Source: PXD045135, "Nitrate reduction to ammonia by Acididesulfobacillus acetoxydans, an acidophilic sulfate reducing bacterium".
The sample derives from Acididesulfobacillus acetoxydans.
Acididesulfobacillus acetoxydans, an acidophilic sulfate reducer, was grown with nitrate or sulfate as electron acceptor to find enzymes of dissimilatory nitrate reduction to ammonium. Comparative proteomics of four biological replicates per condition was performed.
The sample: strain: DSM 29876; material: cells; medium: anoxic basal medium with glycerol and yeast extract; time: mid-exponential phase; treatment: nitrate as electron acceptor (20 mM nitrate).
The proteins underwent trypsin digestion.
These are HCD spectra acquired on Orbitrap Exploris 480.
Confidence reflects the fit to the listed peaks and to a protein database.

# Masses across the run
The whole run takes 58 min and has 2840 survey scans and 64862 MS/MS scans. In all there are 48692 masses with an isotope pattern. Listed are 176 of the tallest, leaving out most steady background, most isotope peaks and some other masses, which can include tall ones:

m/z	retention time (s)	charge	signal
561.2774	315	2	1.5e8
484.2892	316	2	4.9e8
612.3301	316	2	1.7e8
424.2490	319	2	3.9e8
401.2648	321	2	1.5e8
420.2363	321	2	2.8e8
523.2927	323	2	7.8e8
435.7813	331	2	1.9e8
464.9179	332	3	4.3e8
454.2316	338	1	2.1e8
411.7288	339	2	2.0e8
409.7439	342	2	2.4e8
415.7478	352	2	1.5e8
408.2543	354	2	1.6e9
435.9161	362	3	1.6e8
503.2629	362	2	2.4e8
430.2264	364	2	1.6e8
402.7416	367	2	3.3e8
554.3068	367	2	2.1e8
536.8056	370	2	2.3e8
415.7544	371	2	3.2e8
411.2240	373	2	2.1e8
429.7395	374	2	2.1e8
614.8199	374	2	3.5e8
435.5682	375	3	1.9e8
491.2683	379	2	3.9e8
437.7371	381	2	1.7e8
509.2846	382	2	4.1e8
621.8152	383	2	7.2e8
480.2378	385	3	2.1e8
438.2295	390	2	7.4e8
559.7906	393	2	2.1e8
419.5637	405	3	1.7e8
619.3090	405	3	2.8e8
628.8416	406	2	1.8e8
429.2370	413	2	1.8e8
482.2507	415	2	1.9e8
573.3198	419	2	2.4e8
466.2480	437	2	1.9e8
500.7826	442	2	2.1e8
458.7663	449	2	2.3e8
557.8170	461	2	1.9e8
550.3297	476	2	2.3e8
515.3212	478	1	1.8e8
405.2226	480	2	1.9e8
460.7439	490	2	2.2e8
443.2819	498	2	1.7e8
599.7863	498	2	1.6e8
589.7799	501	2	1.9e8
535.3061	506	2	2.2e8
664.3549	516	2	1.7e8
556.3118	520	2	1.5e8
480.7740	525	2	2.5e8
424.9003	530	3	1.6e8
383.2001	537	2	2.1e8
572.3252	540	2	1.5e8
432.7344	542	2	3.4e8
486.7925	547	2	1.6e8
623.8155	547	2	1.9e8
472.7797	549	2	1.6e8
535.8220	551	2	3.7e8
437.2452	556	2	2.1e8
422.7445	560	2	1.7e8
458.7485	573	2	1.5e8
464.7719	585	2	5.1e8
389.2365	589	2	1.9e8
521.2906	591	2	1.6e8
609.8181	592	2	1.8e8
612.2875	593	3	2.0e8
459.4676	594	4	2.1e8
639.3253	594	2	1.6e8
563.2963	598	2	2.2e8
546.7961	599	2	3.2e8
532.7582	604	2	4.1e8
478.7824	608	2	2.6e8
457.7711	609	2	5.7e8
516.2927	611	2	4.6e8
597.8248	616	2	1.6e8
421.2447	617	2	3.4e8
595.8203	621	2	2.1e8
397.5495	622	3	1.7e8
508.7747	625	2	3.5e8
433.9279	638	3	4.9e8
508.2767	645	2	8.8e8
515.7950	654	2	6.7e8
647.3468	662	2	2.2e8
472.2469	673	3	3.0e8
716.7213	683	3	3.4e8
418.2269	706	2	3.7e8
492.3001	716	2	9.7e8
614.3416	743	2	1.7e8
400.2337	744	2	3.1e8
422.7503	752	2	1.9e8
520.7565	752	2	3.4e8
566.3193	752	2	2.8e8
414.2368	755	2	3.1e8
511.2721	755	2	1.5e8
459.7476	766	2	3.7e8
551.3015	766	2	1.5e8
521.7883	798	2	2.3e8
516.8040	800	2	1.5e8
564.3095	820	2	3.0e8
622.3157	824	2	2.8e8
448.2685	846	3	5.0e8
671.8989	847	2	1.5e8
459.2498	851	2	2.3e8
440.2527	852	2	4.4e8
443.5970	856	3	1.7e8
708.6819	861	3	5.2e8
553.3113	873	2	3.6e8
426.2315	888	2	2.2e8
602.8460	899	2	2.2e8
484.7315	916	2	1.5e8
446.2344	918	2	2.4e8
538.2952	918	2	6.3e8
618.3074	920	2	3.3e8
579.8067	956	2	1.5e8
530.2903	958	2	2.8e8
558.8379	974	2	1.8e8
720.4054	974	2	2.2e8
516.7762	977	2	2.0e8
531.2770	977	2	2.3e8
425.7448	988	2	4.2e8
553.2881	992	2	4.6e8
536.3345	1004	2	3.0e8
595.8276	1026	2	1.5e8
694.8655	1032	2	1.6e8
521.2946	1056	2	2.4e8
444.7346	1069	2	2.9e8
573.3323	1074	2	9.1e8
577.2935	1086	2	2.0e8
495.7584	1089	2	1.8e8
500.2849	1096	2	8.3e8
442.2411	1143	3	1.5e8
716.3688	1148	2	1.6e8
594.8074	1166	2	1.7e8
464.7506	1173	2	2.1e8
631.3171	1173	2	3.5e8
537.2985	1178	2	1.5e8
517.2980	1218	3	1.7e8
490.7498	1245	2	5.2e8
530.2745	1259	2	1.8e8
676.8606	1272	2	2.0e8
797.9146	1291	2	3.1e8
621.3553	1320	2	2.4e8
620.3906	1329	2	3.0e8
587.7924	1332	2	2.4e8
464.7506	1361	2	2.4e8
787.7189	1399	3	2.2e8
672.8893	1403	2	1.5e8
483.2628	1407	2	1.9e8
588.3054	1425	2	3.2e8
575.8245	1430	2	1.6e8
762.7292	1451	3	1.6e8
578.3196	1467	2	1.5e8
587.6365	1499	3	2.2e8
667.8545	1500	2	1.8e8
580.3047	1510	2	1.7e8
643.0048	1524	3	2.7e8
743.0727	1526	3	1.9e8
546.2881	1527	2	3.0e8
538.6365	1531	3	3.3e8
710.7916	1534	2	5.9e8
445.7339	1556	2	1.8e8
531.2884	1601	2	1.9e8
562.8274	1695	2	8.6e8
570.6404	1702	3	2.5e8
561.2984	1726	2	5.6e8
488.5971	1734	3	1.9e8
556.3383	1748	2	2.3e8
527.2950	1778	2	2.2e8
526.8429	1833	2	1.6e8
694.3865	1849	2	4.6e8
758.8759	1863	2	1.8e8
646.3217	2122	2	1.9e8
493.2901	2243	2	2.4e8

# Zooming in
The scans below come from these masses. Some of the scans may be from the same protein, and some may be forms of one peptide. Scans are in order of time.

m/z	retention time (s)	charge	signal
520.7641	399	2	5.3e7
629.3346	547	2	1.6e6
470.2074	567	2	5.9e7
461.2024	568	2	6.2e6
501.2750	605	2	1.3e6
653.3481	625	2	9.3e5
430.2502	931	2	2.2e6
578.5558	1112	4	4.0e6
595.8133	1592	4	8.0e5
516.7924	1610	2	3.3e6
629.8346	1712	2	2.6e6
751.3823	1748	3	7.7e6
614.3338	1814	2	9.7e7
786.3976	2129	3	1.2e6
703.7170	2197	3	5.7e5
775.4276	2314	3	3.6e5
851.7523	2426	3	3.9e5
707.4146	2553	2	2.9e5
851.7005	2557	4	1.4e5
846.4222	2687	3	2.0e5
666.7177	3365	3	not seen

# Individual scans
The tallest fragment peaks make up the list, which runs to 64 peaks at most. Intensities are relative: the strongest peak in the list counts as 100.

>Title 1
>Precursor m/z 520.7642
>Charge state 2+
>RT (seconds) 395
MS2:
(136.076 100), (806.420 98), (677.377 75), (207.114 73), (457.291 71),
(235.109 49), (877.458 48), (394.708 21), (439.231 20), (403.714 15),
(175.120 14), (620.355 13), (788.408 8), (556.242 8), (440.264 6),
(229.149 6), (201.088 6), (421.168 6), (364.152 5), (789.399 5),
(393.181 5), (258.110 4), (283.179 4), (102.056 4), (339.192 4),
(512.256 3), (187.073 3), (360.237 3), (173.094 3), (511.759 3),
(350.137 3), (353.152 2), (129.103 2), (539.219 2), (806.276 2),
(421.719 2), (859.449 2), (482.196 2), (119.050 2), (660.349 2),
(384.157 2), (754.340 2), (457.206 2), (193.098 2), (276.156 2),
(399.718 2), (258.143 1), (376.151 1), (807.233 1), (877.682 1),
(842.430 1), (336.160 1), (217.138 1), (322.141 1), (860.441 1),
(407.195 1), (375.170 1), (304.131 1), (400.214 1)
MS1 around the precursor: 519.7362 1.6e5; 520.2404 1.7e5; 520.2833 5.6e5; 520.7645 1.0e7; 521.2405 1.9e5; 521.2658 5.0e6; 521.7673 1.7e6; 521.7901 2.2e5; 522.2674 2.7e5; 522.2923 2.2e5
Candidate: YAEGYPGKR (very strong, 99%)
Source protein: Serine hydroxymethyltransferase (glyA, A0A8S0W6D0)
Identified fragments: 102.056 imm(E), 136.076 imm(Y), 173.094 internal AE-CO, 175.120 y1, 187.073 internal EG, 201.088 internal AE, 207.114 a2, 229.149 y4++, 235.109 b2, 258.110 internal AEG, 283.179 internal PGK, 336.160 a3, 339.192 y6++, 350.137 internal EGY, 360.237 y3, 364.152 b3, 375.170 internal GYPG, 394.708 y7-H2O++, 403.714 y7++, 439.231 y8++, 440.264 y4-NH3, 457.291 y4, 511.759 precursor-H2O++, 512.256 precursor-NH3++, 620.355 y5, 660.349 y6-NH3, 677.377 y6, 788.408 y7-H2O, 789.399 y7-NH3, 806.420 y7, 859.449 y8-H2O, 877.458 y8

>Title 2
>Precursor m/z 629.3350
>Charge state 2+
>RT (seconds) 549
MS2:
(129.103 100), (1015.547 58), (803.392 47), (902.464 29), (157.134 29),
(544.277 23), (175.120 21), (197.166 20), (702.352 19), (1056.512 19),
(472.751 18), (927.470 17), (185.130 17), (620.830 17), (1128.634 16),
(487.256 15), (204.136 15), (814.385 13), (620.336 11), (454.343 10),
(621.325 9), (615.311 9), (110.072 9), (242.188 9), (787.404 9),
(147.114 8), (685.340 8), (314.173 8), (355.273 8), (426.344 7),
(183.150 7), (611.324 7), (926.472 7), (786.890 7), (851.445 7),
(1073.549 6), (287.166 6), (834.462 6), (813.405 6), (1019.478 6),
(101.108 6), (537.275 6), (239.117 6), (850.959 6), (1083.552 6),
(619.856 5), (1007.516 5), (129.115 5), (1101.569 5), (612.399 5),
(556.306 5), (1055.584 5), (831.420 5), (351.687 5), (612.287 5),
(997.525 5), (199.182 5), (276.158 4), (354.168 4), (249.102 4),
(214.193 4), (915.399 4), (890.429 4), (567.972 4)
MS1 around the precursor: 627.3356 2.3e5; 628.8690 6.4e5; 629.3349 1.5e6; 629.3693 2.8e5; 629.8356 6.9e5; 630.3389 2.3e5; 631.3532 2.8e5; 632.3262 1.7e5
Candidate: AIELEENRQR (very strong, 99%)
Source protein: Serine hydroxymethyltransferase (glyA, A0A8S0W6D0)
Identified fragments: 129.115 imm(R), 157.134 a2, 175.120 y1, 185.130 b2, 314.173 b3, 351.687 y5++, 472.751 y7++, 537.275 y8++, 556.306 b5, 620.336 precursor-H2O++, 620.830 precursor-NH3++, 685.340 b6, 813.405 y6-H2O, 814.385 y6-NH3, 831.420 y6, 926.472 y7-H2O, 927.470 y7-NH3, 1056.512 y8-NH3, 1073.549 y8, 1083.552 b9
Probable second peptide in the scan: KILVTSAGPGEGK, charge 2, m/z 628.87; its peaks: 147.114 y1, 204.136 y2, 242.188 b2, 355.273 b3, 454.343 b4, 487.256 y5, 544.277 y6, 615.311 y7, 803.392 y9, 902.464 y10, 1015.547 y11, 1128.634 y12

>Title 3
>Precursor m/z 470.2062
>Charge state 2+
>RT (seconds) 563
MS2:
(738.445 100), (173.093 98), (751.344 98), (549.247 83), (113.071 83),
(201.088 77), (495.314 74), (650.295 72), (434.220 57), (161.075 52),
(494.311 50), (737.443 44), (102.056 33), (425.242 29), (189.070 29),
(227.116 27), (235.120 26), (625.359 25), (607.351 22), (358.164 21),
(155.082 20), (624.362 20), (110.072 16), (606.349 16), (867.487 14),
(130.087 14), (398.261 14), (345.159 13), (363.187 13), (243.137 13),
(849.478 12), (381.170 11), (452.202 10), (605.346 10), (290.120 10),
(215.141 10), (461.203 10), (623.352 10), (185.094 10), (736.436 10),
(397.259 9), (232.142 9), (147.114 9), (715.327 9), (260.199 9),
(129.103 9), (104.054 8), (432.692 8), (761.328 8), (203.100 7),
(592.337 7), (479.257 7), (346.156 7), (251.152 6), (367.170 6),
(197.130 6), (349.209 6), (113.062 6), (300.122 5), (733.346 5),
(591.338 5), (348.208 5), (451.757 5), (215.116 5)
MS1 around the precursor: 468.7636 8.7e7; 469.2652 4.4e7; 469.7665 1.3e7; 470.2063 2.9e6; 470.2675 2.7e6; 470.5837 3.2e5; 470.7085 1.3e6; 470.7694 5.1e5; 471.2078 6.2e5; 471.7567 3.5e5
Candidate: GMTTDAMGR (very strong, 99%)
Source protein: Serine hydroxymethyltransferase (glyA, A0A8S0W6D0)
Identified fragments: 104.054 imm(M), 161.075 a2, 189.070 b2, 215.116 y2-NH3, 232.142 y2, 290.120 b3, 346.156 y3-NH3, 363.187 y3, 367.170 y7-H2O++, 432.692 y8-H2O++, 434.220 y4, 461.203 precursor-H2O++, 549.247 y5, 650.295 y6, 751.344 y7
Probable second peptide in the scan: AEIEPHLK, charge 2, m/z 468.76; its peaks: 147.114 y1, 201.088 b2, 260.199 y2, 397.259 y3, 494.311 y4, 623.352 y5, 736.436 y6

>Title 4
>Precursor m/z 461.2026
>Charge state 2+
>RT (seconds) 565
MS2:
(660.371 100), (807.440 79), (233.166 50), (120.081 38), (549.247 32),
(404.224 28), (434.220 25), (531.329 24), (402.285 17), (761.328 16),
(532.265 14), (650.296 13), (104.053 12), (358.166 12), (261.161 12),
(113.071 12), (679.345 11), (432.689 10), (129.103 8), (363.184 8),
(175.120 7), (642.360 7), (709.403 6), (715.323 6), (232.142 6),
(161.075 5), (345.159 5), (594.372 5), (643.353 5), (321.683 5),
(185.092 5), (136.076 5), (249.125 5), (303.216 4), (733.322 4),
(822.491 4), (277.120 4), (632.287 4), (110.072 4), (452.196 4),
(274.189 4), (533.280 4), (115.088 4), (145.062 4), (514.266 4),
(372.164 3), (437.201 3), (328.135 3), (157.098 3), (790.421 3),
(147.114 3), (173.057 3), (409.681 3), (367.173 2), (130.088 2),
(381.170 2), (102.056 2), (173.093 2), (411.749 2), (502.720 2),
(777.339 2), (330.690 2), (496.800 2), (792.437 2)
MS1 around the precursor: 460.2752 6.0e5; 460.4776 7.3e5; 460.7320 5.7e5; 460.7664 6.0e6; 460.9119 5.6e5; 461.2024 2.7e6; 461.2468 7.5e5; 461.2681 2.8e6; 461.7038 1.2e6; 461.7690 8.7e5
Against scan 3, the neutral mass is about 18.01 Da lighter. Recurring here: scan 3's y2, y3, y4, y5 and y6.
Candidate: GMT[Dehydrated]TDAMGR (strong, 85%)
Source protein: Serine hydroxymethyltransferase (glyA, A0A8S0W6D0)
Identified fragments: 104.053 imm(M), 161.075 a2, 175.120 y1, 232.142 y2, 358.166 y7-H2O++, 363.184 y3, 367.173 y7++, 432.689 y8++, 434.220 y4, 452.196 precursor-H2O++, 549.247 y5, 632.287 y6-H2O, 650.296 y6, 715.323 y7-H2O

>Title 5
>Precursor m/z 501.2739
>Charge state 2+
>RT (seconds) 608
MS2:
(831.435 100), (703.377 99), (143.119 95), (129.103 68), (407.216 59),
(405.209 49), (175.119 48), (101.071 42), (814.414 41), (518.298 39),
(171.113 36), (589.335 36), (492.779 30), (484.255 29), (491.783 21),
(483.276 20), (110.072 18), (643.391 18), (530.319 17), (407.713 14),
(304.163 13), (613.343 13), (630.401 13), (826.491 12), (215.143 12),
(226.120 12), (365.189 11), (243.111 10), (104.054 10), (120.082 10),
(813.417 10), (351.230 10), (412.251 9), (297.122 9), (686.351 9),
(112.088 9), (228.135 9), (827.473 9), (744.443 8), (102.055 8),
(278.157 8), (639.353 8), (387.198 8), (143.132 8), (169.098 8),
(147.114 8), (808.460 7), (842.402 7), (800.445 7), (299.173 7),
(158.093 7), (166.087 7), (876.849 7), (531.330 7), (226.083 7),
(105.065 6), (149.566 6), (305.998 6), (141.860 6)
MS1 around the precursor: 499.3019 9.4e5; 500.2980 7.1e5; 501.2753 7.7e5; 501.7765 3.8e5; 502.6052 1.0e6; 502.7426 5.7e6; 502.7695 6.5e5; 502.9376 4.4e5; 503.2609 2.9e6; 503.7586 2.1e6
Candidate: AVQNALTER (very strong, 99%)
Source protein: GDP-mannose-dependent alpha-mannosyltransferase (DEACI_1121, A0A8S0W2A1)
Identified fragments: 101.071 imm(Q), 102.055 imm(E), 112.088 imm(R-NH3), 143.119 a2, 158.093 y1-NH3, 171.113 b2, 175.119 y1, 228.135 internal VQ, 243.111 internal QN, 299.173 b3, 304.163 y2, 387.198 y3-H2O, 405.209 y3, 407.216 y7-H2O++, 407.713 y7-NH3++, 484.255 b5, 518.298 y4, 589.335 y5, 686.351 y6-NH3, 703.377 y6, 813.417 y7-H2O, 814.414 y7-NH3, 831.435 y7

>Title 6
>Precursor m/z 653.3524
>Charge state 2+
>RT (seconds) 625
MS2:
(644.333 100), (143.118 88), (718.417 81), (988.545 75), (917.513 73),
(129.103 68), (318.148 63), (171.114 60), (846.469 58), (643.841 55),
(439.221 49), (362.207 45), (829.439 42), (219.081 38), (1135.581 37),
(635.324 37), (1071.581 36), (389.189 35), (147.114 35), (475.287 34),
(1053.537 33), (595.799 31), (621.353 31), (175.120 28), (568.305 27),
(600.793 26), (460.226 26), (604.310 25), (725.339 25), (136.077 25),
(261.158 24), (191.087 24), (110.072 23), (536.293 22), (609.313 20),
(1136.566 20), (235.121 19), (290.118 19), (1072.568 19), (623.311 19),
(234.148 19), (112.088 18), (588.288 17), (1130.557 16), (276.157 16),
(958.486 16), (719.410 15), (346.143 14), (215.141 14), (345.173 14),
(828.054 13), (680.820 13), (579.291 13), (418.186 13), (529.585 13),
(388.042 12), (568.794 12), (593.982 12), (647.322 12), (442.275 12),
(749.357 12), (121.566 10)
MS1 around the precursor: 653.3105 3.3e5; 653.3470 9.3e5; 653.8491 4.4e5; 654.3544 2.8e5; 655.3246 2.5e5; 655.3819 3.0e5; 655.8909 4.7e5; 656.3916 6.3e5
Candidate: AVM[Oxidation]AAQGSVLTNK (very strong, 99%)
Source protein: Serine hydroxymethyltransferase (glyA, A0A8S0W6D0)
Identified fragments: 129.103 y1-H2O, 143.118 a2, 147.114 y1, 171.114 b2, 191.087 internal M[Oxidation]A-CO, 215.141 internal LT, 219.081 internal M[Oxidation]A, 261.158 y2, 290.118 internal M[Oxidation]AA, 318.148 b3, 362.207 y3, 389.189 b4, 460.226 b5, 475.287 y4, 568.305 y11++, 588.288 b6, 609.313 y12-NH3++, 621.353 precursor-CH4SO++, 718.417 y7, 829.439 y8-NH3, 846.469 y8, 917.513 y9, 988.545 y10, 1071.581 y11-CH4SO, 1135.581 y11

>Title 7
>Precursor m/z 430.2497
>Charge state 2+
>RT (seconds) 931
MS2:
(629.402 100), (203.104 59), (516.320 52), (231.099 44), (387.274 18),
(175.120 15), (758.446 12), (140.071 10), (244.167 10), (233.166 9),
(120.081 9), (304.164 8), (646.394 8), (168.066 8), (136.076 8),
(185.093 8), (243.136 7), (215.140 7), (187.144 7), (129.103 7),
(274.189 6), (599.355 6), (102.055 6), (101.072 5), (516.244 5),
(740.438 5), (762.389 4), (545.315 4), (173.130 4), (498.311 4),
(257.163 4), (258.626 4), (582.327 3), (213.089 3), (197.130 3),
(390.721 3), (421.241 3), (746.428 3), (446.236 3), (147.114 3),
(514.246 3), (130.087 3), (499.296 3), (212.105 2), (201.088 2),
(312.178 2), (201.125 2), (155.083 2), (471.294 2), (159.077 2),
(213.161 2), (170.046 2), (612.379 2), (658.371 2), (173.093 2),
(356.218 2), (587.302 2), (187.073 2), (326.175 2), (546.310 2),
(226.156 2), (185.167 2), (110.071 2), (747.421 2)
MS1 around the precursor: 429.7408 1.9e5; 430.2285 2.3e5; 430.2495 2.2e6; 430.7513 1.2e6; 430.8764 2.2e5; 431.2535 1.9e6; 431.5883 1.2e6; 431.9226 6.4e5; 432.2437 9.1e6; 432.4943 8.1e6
Candidate: TEIEIVR (very strong, 99%)
Source protein: GMP synthase [glutamine-hydrolyzing] (guaA, A0A8S0VWK5)
Identified fragments: 102.055 imm(E), 175.120 y1, 185.167 internal IV-CO, 203.104 a2, 213.089 b2-H2O, 213.161 internal IV, 215.140 internal EI-CO, 231.099 b2, 243.136 internal EI, 257.163 y2-NH3, 274.189 y2, 326.175 b3-H2O, 356.218 internal IEI, 387.274 y3, 421.241 precursor-H2O++, 498.311 y4-H2O, 516.320 y4, 612.379 y5-NH3, 629.402 y5, 740.438 y6-H2O, 758.446 y6

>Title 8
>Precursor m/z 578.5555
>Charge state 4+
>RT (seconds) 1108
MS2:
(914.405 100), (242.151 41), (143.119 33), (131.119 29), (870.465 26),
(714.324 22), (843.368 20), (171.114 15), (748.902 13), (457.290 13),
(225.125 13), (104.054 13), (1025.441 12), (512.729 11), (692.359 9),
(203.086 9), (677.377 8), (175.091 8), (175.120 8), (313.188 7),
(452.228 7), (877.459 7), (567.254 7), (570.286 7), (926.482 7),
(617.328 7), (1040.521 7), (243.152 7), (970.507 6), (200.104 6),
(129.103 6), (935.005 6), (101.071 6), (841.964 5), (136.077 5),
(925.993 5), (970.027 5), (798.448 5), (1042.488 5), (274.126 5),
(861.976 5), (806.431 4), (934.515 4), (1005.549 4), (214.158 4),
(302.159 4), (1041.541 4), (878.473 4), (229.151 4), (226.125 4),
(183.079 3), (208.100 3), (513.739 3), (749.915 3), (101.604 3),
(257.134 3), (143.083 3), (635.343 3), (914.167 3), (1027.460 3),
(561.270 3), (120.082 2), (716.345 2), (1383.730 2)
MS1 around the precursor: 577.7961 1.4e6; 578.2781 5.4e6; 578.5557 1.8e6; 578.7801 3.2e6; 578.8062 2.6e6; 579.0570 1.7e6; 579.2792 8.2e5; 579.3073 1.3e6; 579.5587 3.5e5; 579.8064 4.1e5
Compared with scan 1, this peptide measures about 1270.68 Da heavier. The peaks in common include that scan's y1, y4, y4++, y6 and y8.
Candidate: AVMAAQGSVLTNKYAEGYPGKR (very strong, 99%)
Source protein: Serine hydroxymethyltransferase (glyA, A0A8S0W6D0)
Identified fragments: 101.071 imm(Q), 104.054 imm(M), 136.077 imm(Y), 143.119 a2, 171.114 b2, 175.120 y1, 229.151 y4++, 274.126 internal MAA, 302.159 b3, 457.290 y4, 677.377 y6, 692.359 y12++, 716.345 b8, 748.902 y13++, 870.465 y16++, 877.459 y8, 1040.521 y9
Probable second peptide in the scan: LQAEFDNYR, charge 2, m/z 578.28; its peaks: 242.151 b2, 313.188 b3, 452.228 y3, 567.254 y4, 714.324 y5, 843.368 y6, 914.405 y7

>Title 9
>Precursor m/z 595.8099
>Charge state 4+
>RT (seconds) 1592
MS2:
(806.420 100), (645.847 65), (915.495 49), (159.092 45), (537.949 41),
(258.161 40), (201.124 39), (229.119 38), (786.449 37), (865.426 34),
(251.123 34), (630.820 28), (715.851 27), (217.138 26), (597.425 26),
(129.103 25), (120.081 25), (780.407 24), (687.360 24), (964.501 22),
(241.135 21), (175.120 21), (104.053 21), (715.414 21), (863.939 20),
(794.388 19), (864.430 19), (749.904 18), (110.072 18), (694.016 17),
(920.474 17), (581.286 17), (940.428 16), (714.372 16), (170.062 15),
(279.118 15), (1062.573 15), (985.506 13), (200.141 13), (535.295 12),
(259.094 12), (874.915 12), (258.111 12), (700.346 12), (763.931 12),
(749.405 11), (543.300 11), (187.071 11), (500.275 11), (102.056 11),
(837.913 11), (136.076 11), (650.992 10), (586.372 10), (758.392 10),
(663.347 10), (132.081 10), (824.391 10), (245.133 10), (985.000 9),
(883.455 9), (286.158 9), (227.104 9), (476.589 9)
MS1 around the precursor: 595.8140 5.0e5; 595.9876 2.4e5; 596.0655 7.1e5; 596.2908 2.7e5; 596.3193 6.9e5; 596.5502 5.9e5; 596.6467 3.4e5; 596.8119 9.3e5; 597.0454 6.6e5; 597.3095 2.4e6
Candidate: KWVEPQDPEVAKAIELEENR (weak, 60%)
Source protein: Serine hydroxymethyltransferase (glyA, A0A8S0W6D0), if the peptide is right
Identified fragments: 102.056 imm(E), 159.092 imm(W), 175.120 y1, 543.300 b4, 749.405 y13++, 749.904 y13++ isotope, 865.426 b7-H2O

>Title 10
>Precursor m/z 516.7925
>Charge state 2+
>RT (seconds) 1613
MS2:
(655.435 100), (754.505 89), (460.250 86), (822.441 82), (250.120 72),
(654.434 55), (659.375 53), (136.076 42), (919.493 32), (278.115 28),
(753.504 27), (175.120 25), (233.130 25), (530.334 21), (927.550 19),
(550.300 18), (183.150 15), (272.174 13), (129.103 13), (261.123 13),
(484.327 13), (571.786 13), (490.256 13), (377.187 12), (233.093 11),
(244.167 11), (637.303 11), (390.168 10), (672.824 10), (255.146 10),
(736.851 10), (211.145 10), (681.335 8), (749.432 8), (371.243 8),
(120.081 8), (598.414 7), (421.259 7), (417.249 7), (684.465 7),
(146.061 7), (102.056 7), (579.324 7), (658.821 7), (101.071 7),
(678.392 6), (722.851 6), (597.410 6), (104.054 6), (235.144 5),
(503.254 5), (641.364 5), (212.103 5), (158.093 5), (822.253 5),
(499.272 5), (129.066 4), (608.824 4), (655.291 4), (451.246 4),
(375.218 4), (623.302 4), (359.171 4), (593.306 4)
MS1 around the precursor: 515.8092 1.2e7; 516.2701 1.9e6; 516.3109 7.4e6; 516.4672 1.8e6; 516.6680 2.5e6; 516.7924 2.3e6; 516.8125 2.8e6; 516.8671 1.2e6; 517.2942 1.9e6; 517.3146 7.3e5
Candidate: LPYELLER (very strong, 99%)
Source protein: GMP synthase [glutamine-hydrolyzing] (guaA, A0A8S0VWK5)
Identified fragments: 102.056 imm(E), 136.076 imm(Y), 158.093 y1-NH3, 175.120 y1, 183.150 a2, 211.145 b2, 390.168 internal PYE, 417.249 y3, 451.246 y7-H2O++, 460.250 y7++, 503.254 b4, 530.334 y4, 641.364 y5-H2O, 659.375 y5, 822.441 y6, 919.493 y7

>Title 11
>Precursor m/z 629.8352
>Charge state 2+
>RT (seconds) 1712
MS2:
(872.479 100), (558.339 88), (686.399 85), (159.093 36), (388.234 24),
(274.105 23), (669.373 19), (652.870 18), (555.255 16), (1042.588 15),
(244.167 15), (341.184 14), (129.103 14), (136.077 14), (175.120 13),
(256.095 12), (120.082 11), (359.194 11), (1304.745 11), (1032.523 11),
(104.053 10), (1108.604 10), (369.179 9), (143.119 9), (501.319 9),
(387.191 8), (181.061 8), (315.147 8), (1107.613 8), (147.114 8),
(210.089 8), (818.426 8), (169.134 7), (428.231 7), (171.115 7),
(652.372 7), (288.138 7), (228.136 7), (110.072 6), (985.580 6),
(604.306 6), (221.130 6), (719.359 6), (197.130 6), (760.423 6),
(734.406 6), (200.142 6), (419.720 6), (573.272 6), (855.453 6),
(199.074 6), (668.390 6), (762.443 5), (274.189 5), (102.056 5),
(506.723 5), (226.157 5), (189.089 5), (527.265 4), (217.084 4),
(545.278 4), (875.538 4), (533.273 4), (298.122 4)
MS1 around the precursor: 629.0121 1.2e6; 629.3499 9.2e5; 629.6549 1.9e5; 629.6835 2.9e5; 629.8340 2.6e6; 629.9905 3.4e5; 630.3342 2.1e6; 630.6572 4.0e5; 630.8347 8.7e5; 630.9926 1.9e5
Candidate: ESGLWQGLGGVR (very strong, 99%)
Source protein: GMP synthase [glutamine-hydrolyzing] (guaA, A0A8S0VWK5)
Identified fragments: 102.056 a1, 143.119 internal GL-CO, 159.093 imm(W), 171.115 internal GL, 175.120 y1, 189.089 a2, 199.074 b2-H2O, 217.084 b2, 228.136 internal GLG, 256.095 b3-H2O, 274.105 b3, 274.189 y2, 315.147 internal WQ, 359.194 a4, 369.179 b4-H2O, 387.191 b4, 388.234 y4, 428.231 y8-NH3++, 501.319 y5, 545.278 a5, 555.255 b5-H2O, 558.339 y6, 573.272 b5, 669.373 y7-NH3, 686.399 y7, 855.453 y8-NH3, 872.479 y8, 1042.588 y10

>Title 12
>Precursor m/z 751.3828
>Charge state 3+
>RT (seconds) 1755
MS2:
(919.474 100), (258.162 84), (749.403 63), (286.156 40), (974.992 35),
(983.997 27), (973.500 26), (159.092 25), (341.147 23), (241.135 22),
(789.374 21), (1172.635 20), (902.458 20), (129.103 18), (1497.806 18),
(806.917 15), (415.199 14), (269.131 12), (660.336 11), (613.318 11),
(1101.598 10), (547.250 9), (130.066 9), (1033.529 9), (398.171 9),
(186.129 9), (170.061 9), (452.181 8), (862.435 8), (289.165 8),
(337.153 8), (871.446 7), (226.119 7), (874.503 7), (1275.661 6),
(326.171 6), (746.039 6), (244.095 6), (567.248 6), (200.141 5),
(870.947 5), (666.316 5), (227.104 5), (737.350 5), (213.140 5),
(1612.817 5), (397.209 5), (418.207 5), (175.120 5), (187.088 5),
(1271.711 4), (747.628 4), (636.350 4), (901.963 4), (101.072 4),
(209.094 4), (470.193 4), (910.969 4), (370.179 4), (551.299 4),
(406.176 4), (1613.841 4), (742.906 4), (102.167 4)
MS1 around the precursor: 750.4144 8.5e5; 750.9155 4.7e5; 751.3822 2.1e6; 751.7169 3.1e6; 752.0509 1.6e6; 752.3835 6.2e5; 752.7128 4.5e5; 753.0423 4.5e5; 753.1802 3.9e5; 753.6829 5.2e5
Candidate: WVEPQDPEVAKAIELEENR (very strong, 99%)
Source protein: Serine hydroxymethyltransferase (glyA, A0A8S0W6D0)
Identified fragments: 101.072 imm(Q), 159.092 imm(W), 175.120 y1, 200.141 internal AK, 209.094 internal EP-H2O, 226.119 internal PQ, 227.104 internal EP, 244.095 internal QD, 258.162 a2, 286.156 b2, 289.165 y2, 326.171 internal VEP, 341.147 internal PQD, 397.209 internal PEVA, 415.199 b3, 418.207 y3, 470.193 internal EPQD, 547.250 y4, 551.299 y9++, 567.248 internal PQDPE, 613.318 y16+++, 636.350 y11++, 660.336 y5, 666.316 internal PQDPEV, 749.403 y13++, 789.374 y6, 806.917 y14++, 862.435 y15-NH3++, 870.947 y15++, 871.446 y15++ isotope, 902.458 y7, 910.969 y16-NH3++, 919.474 y16++, 973.500 y8, 974.992 y17-H2O++, 983.997 y17++, 1033.529 y18++, 1101.598 y9, 1172.635 y10, 1271.711 y11, 1497.806 y13, 1612.817 y14

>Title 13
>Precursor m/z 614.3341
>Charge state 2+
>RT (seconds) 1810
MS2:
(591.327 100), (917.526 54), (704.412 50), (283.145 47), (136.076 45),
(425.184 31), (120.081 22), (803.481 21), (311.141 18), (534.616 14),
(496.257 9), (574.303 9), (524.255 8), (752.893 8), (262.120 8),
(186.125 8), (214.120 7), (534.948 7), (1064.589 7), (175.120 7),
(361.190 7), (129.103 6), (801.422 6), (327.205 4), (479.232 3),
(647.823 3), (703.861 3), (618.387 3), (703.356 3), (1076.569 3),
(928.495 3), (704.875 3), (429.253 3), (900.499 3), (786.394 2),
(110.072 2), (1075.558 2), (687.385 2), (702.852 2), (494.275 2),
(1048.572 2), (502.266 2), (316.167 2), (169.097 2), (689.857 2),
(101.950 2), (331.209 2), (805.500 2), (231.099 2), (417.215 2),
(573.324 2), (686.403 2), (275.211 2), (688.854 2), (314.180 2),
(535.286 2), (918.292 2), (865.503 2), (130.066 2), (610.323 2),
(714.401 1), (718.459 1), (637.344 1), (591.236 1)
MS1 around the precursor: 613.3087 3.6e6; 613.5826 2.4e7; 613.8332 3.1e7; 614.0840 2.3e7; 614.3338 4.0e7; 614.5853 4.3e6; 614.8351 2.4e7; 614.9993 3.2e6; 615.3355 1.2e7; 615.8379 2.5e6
Candidate: YFNVIPYGVR (very strong, 99%)
Source protein: Serine hydroxymethyltransferase (glyA, A0A8S0W6D0)
Identified fragments: 120.081 imm(F), 136.076 imm(Y), 175.120 y1, 186.125 internal NV-CO, 214.120 internal NV, 262.120 internal FN, 283.145 a2, 311.141 b2, 314.180 y3-NH3, 327.205 internal NVI, 331.209 y3, 361.190 internal FNV, 417.215 internal PYGV, 425.184 b3, 494.275 y4, 496.257 a4, 524.255 b4, 574.303 y5-NH3, 591.327 y5, 687.385 y6-NH3, 704.412 y6, 803.481 y7, 900.499 y8-NH3, 917.526 y8, 1064.589 y9

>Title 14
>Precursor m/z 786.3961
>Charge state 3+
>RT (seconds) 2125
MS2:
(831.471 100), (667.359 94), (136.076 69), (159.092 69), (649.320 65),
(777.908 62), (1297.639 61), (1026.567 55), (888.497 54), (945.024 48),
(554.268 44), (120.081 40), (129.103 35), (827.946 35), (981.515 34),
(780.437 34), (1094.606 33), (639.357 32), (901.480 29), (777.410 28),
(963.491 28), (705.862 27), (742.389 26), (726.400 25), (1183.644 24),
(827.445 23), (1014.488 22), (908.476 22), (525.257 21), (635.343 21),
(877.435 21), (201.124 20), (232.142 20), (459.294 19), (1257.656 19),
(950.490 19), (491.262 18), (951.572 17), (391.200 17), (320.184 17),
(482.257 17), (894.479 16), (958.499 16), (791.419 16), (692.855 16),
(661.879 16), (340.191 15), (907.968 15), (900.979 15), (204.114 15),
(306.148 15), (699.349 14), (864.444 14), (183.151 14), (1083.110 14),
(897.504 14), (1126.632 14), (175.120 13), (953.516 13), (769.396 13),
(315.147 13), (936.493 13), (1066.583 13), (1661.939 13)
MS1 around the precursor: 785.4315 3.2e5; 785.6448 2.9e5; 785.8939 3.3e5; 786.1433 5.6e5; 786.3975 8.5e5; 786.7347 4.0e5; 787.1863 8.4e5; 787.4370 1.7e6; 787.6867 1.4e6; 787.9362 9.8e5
Candidate: EVWQSFAVLPSVHSVGVMGDGR (strong, 90%)
Source protein: GMP synthase [glutamine-hydrolyzing] (guaA, A0A8S0VWK5)
Identified fragments: 120.081 imm(F), 159.092 imm(W), 175.120 y1, 201.124 a2, 232.142 y2, 306.148 internal SFA, 525.257 b4-H2O, 649.320 y13++, 705.862 y14++, 864.444 y17++, 877.435 y9, 907.968 y18++, 908.476 y18++ isotope, 963.491 y19-NH3++, 1014.488 y10, 1297.639 y13
Probable second peptide in the scan: GREPNIINSLYLNPLELEEHNLKLQAK, charge 4, m/z 787.18; its peaks: 459.294 y4, 554.268 b5, 667.359 b6, 780.437 b7, 894.479 b8, 951.572 y8, 981.515 b9, 1094.606 b10, 1661.939 y14

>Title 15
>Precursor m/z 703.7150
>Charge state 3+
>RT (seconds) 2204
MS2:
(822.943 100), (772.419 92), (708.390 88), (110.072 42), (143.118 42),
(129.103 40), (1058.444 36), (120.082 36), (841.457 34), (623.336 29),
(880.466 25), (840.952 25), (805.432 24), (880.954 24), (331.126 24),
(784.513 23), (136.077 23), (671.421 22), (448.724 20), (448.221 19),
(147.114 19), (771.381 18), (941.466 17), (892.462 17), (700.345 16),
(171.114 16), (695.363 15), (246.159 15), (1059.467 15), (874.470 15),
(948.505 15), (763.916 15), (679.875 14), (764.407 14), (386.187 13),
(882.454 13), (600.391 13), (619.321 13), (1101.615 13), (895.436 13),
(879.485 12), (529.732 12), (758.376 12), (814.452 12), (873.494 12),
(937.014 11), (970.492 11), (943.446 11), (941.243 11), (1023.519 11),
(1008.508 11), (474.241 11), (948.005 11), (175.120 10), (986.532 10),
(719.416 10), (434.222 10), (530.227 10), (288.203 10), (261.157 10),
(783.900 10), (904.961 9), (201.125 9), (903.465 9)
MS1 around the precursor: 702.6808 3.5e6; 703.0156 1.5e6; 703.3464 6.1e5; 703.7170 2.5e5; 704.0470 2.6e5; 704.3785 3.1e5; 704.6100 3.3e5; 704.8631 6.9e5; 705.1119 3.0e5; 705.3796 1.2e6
Candidate: GLSGKDAEHILDEIGITVNK (strong, 90%)
Source protein: Serine hydroxymethyltransferase (glyA, A0A8S0W6D0)
Identified fragments: 110.072 imm(H), 129.103 y1-H2O, 143.118 a2, 147.114 y1, 171.114 b2, 261.157 y2, 448.221 b9++, 448.724 b9++ isotope, 758.376 b8, 873.494 y8, 895.436 b9, 1008.508 b10, 1101.615 y10

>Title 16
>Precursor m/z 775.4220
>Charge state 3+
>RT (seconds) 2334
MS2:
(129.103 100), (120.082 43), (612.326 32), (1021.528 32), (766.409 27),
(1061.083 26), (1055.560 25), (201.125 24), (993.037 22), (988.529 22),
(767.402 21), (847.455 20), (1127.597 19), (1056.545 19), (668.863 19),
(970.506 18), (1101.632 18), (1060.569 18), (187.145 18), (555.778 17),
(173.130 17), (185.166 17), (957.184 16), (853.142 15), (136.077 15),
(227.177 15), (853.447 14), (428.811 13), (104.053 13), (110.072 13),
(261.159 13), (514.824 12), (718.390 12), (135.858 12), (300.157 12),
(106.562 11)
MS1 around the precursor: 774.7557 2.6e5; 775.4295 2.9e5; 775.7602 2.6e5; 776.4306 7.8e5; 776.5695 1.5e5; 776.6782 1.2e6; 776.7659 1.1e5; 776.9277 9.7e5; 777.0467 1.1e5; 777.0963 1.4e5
Against scan 15, this peptide measures about 215.12 Da heavier. The peaks in common include scan 15's y2 and y10. Moved by the same mass, divided by the ion's charge: scan 15's b9++ to 555.778 (b11++ here).
Candidate: SKGLSGKDAEHILDEIGITVNK (weak, 60%)
Source protein: Serine hydroxymethyltransferase (glyA, A0A8S0W6D0), if the peptide is right
Identified fragments: 110.072 imm(H), 129.103 y1-H2O, 261.159 y2, 300.157 internal EIG, 555.778 b11++, 612.326 b12++, 668.863 b13++, 847.455 b16++, 970.506 y9-H2O, 988.529 y9, 1101.632 y10

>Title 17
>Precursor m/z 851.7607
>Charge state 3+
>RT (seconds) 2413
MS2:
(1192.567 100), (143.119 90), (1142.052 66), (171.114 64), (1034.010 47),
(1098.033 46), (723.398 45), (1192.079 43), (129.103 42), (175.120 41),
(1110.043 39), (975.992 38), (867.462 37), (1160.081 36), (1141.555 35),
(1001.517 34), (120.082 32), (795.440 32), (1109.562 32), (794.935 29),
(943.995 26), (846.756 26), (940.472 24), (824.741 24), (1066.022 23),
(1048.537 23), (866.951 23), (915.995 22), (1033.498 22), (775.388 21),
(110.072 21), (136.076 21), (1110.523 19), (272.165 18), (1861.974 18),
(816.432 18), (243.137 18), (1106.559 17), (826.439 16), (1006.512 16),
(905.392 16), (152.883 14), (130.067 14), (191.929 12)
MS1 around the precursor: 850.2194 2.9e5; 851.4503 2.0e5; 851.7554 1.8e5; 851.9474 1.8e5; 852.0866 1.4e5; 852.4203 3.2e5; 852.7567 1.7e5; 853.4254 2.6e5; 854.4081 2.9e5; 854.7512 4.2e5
Candidate: AVTSEDAM[Oxidation]TADWARLPYELLER (strong, 90%)
Source protein: GMP synthase [glutamine-hydrolyzing] (guaA, A0A8S0VWK5)
Identified fragments: 136.076 imm(Y), 143.119 a2, 171.114 b2, 175.120 y1, 272.165 b3, 723.398 y11++, 816.432 y13++, 866.951 y14++, 940.472 y15++, 943.995 y16-CH4SO++, 975.992 y16++, 1033.498 y17++, 1098.033 y18++, 1141.555 y19++, 1142.052 y19++ isotope, 1192.079 y20++

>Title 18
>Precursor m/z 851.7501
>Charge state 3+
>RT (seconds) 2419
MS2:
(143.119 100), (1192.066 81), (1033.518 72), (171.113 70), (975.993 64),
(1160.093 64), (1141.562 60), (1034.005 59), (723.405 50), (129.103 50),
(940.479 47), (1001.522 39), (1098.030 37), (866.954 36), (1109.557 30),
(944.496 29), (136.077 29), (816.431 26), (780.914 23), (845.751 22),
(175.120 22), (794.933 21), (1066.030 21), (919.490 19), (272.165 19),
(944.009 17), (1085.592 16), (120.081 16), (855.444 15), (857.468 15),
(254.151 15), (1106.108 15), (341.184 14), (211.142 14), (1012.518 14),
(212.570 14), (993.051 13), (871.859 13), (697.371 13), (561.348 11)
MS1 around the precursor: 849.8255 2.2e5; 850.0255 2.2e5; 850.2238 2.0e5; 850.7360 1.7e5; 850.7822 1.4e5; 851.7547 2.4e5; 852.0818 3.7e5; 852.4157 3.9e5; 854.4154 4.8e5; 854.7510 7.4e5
The same precursor as scan 17 and at about the same time. Shared peaks include that scan's y13++, y14++, y15++, y16++, y17++, y18++, y19++ and y20++.
Candidate: AVTSEDAM[Oxidation]TADWARLPYELLER (very strong, 99%)
Source protein: GMP synthase [glutamine-hydrolyzing] (guaA, A0A8S0VWK5)
Identified fragments: 136.077 imm(Y), 143.119 a2, 171.113 b2, 175.120 y1, 254.151 b3-H2O, 272.165 b3, 341.184 b4-H2O, 723.405 y11++, 780.914 y12++, 816.431 y13++, 845.751 precursor-H2O+++, 866.954 y14++, 919.490 y7, 940.479 y15++, 975.993 y16++, 1033.518 y17++, 1066.030 y18-CH4SO++, 1098.030 y18++, 1141.562 y19++, 1192.066 y20++

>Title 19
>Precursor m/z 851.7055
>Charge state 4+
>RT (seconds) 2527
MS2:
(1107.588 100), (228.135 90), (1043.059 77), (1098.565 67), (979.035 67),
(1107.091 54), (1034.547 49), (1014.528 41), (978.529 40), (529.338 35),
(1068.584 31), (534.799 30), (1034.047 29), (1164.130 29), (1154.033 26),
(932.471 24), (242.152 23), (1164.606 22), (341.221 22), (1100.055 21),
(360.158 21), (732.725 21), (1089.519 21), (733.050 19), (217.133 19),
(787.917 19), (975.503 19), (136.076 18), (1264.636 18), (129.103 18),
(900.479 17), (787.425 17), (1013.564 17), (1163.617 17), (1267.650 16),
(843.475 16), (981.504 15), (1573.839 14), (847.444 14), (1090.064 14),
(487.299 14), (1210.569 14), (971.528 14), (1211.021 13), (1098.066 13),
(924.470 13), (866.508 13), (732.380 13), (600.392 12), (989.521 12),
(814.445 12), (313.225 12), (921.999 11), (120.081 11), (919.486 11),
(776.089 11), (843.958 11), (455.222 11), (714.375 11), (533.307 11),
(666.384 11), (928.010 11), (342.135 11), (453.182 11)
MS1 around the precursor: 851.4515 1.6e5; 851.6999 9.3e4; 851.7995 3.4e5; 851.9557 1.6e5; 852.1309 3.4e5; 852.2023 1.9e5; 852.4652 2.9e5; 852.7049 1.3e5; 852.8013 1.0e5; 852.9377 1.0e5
Candidate: DAEHILDEIGITVNKNTIPFDPAGPNVTSGIR (strong, 90%)
Source protein: Serine hydroxymethyltransferase (glyA, A0A8S0W6D0)
Identified fragments: 120.081 imm(F), 453.182 b4, 533.307 y5, 534.799 y11++, 714.375 y14++, 843.475 y8, 847.444 precursor-NH3++++, 900.479 y9, 932.471 b17++, 971.528 y10, 1068.584 y11
Probable second peptide in the scan: GGLLQETEQDLLDKFSLHPLATK, charge 3, m/z 851.80; its peaks: 228.135 b3, 341.221 b4, 529.338 y5, 866.508 y8

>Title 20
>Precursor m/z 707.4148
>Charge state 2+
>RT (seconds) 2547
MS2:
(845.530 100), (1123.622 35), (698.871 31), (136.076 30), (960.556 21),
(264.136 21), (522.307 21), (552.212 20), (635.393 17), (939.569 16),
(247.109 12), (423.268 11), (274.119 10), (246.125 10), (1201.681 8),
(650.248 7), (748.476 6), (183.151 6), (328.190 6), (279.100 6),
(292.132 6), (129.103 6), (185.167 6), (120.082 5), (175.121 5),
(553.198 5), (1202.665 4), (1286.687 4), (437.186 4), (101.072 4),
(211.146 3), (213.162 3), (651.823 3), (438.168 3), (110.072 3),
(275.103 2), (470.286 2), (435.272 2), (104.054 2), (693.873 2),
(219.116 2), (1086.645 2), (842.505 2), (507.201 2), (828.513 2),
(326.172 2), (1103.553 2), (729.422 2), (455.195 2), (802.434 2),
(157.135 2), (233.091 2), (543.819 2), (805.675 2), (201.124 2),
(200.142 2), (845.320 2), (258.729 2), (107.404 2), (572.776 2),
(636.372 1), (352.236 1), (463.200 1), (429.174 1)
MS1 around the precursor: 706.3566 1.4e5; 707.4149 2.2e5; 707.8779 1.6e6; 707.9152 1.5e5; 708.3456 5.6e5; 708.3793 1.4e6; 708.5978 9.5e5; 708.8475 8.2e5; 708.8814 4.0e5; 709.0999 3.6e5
Candidate: VIDFPLLQEIAR (strong, 90%)
Source protein: Serine hydroxymethyltransferase (glyA, A0A8S0W6D0)
Identified fragments: 101.072 imm(Q), 120.082 imm(F), 175.121 y1, 185.167 a2, 213.162 b2, 328.190 b3, 470.286 y8++, 543.819 y9++, 729.422 y6, 842.505 y7, 939.569 y8, 1086.645 y9, 1201.681 y10
Probable second peptide in the scan: QYYDPLISFLR, charge 2, m/z 707.88; its peaks: 292.132 b2, 435.272 y3, 455.195 b3, 522.307 y4, 635.393 y5, 748.476 y6, 845.530 y7, 960.556 y8, 1123.622 y9, 1286.687 y10

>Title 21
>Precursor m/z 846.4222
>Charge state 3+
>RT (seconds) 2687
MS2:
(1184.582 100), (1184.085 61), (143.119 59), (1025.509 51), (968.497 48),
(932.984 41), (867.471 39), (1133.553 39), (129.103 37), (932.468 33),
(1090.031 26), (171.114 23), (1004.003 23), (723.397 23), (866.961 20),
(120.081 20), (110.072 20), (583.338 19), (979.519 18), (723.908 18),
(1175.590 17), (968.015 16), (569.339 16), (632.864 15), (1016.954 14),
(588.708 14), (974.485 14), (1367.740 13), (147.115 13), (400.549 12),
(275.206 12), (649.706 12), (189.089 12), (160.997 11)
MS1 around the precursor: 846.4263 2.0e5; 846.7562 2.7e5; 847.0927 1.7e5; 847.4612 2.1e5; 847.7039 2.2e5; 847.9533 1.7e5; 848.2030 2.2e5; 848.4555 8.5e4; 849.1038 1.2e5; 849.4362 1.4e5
Relative to scan 18, the neutral mass is about 15.98 Da lighter. The peaks in common include that scan's b2, y11++ and y14++. Shifted by that mass, divided by the ion's charge: that scan's y15++ to 932.468, y16++ to 968.015, y17++ to 1025.509, y18++ to 1090.031, y19++ to 1133.553.
Candidate: AVTSEDAMTADWARLPYELLER (strong, 90%)
Source protein: GMP synthase [glutamine-hydrolyzing] (guaA, A0A8S0VWK5)
Identified fragments: 143.119 a2, 171.114 b2, 723.397 y11++, 866.961 y14++, 867.471 y14++ isotope, 932.468 y15++, 968.015 y16++, 1025.509 y17++, 1090.031 y18++, 1133.553 y19++, 1184.085 y20++, 1184.582 y20++ isotope

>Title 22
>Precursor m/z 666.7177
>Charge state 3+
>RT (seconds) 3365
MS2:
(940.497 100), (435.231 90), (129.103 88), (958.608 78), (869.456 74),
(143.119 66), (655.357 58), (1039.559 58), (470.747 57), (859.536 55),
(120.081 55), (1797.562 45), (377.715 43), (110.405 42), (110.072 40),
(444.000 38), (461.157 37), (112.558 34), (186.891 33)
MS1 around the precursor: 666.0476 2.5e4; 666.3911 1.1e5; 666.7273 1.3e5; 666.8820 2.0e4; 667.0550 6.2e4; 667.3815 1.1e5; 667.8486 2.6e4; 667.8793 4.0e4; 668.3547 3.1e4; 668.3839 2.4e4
Candidate: not identified

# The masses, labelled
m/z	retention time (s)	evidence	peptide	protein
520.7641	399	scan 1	YAEGYPGKR	glyA
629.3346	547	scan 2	AIELEENRQR	glyA
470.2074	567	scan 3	GMTTDAMGR	glyA
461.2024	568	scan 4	GMT[Dehydrated]TDAMGR	glyA
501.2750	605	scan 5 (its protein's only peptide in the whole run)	AVQNALTER	GDP-mannose-dependent alpha-mannosyltransferase (A0A8S0W2A1) (rests on one peptide)
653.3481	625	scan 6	AVM[Oxidation]AAQGSVLTNK	glyA
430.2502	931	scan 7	TEIEIVR	guaA
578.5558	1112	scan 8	AVMAAQGSVLTNKYAEGYPGKR	glyA
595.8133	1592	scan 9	KWVEPQDPEVAKAIELEENR (uncertain)	glyA, if the peptide is right
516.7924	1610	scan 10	LPYELLER	guaA
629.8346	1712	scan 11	ESGLWQGLGGVR	guaA
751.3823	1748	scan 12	WVEPQDPEVAKAIELEENR	glyA
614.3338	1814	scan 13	YFNVIPYGVR	glyA
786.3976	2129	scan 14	EVWQSFAVLPSVHSVGVMGDGR	guaA
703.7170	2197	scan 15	GLSGKDAEHILDEIGITVNK	glyA
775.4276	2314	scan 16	SKGLSGKDAEHILDEIGITVNK (uncertain)	glyA, if the peptide is right
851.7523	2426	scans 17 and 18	AVTSEDAM[Oxidation]TADWARLPYELLER	guaA
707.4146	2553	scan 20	VIDFPLLQEIAR	glyA
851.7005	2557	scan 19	DAEHILDEIGITVNKNTIPFDPAGPNVTSGIR	glyA
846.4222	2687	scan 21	AVTSEDAMTADWARLPYELLER	guaA
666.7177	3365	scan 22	unlabelled	-

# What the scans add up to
- Scans 1, 2, 3, 4, 6, 8, 12, 13, 15, 19 and 20: 10 peptides of Serine hydroxymethyltransferase (glyA, A0A8S0W6D0). These scans cover residues 7-27, 42-63, 139-148, 181-192, 325-361 and 371-379 of its 418 residues. Scans 9 and 16 may belong here too.
- Scans 7, 10, 11, 14, 17, 18 and 21: 5 peptides of GMP synthase [glutamine-hydrolyzing] (guaA, A0A8S0VWK5). These scans cover residues 110-128, 431-452 and 462-483 of its 513 residues.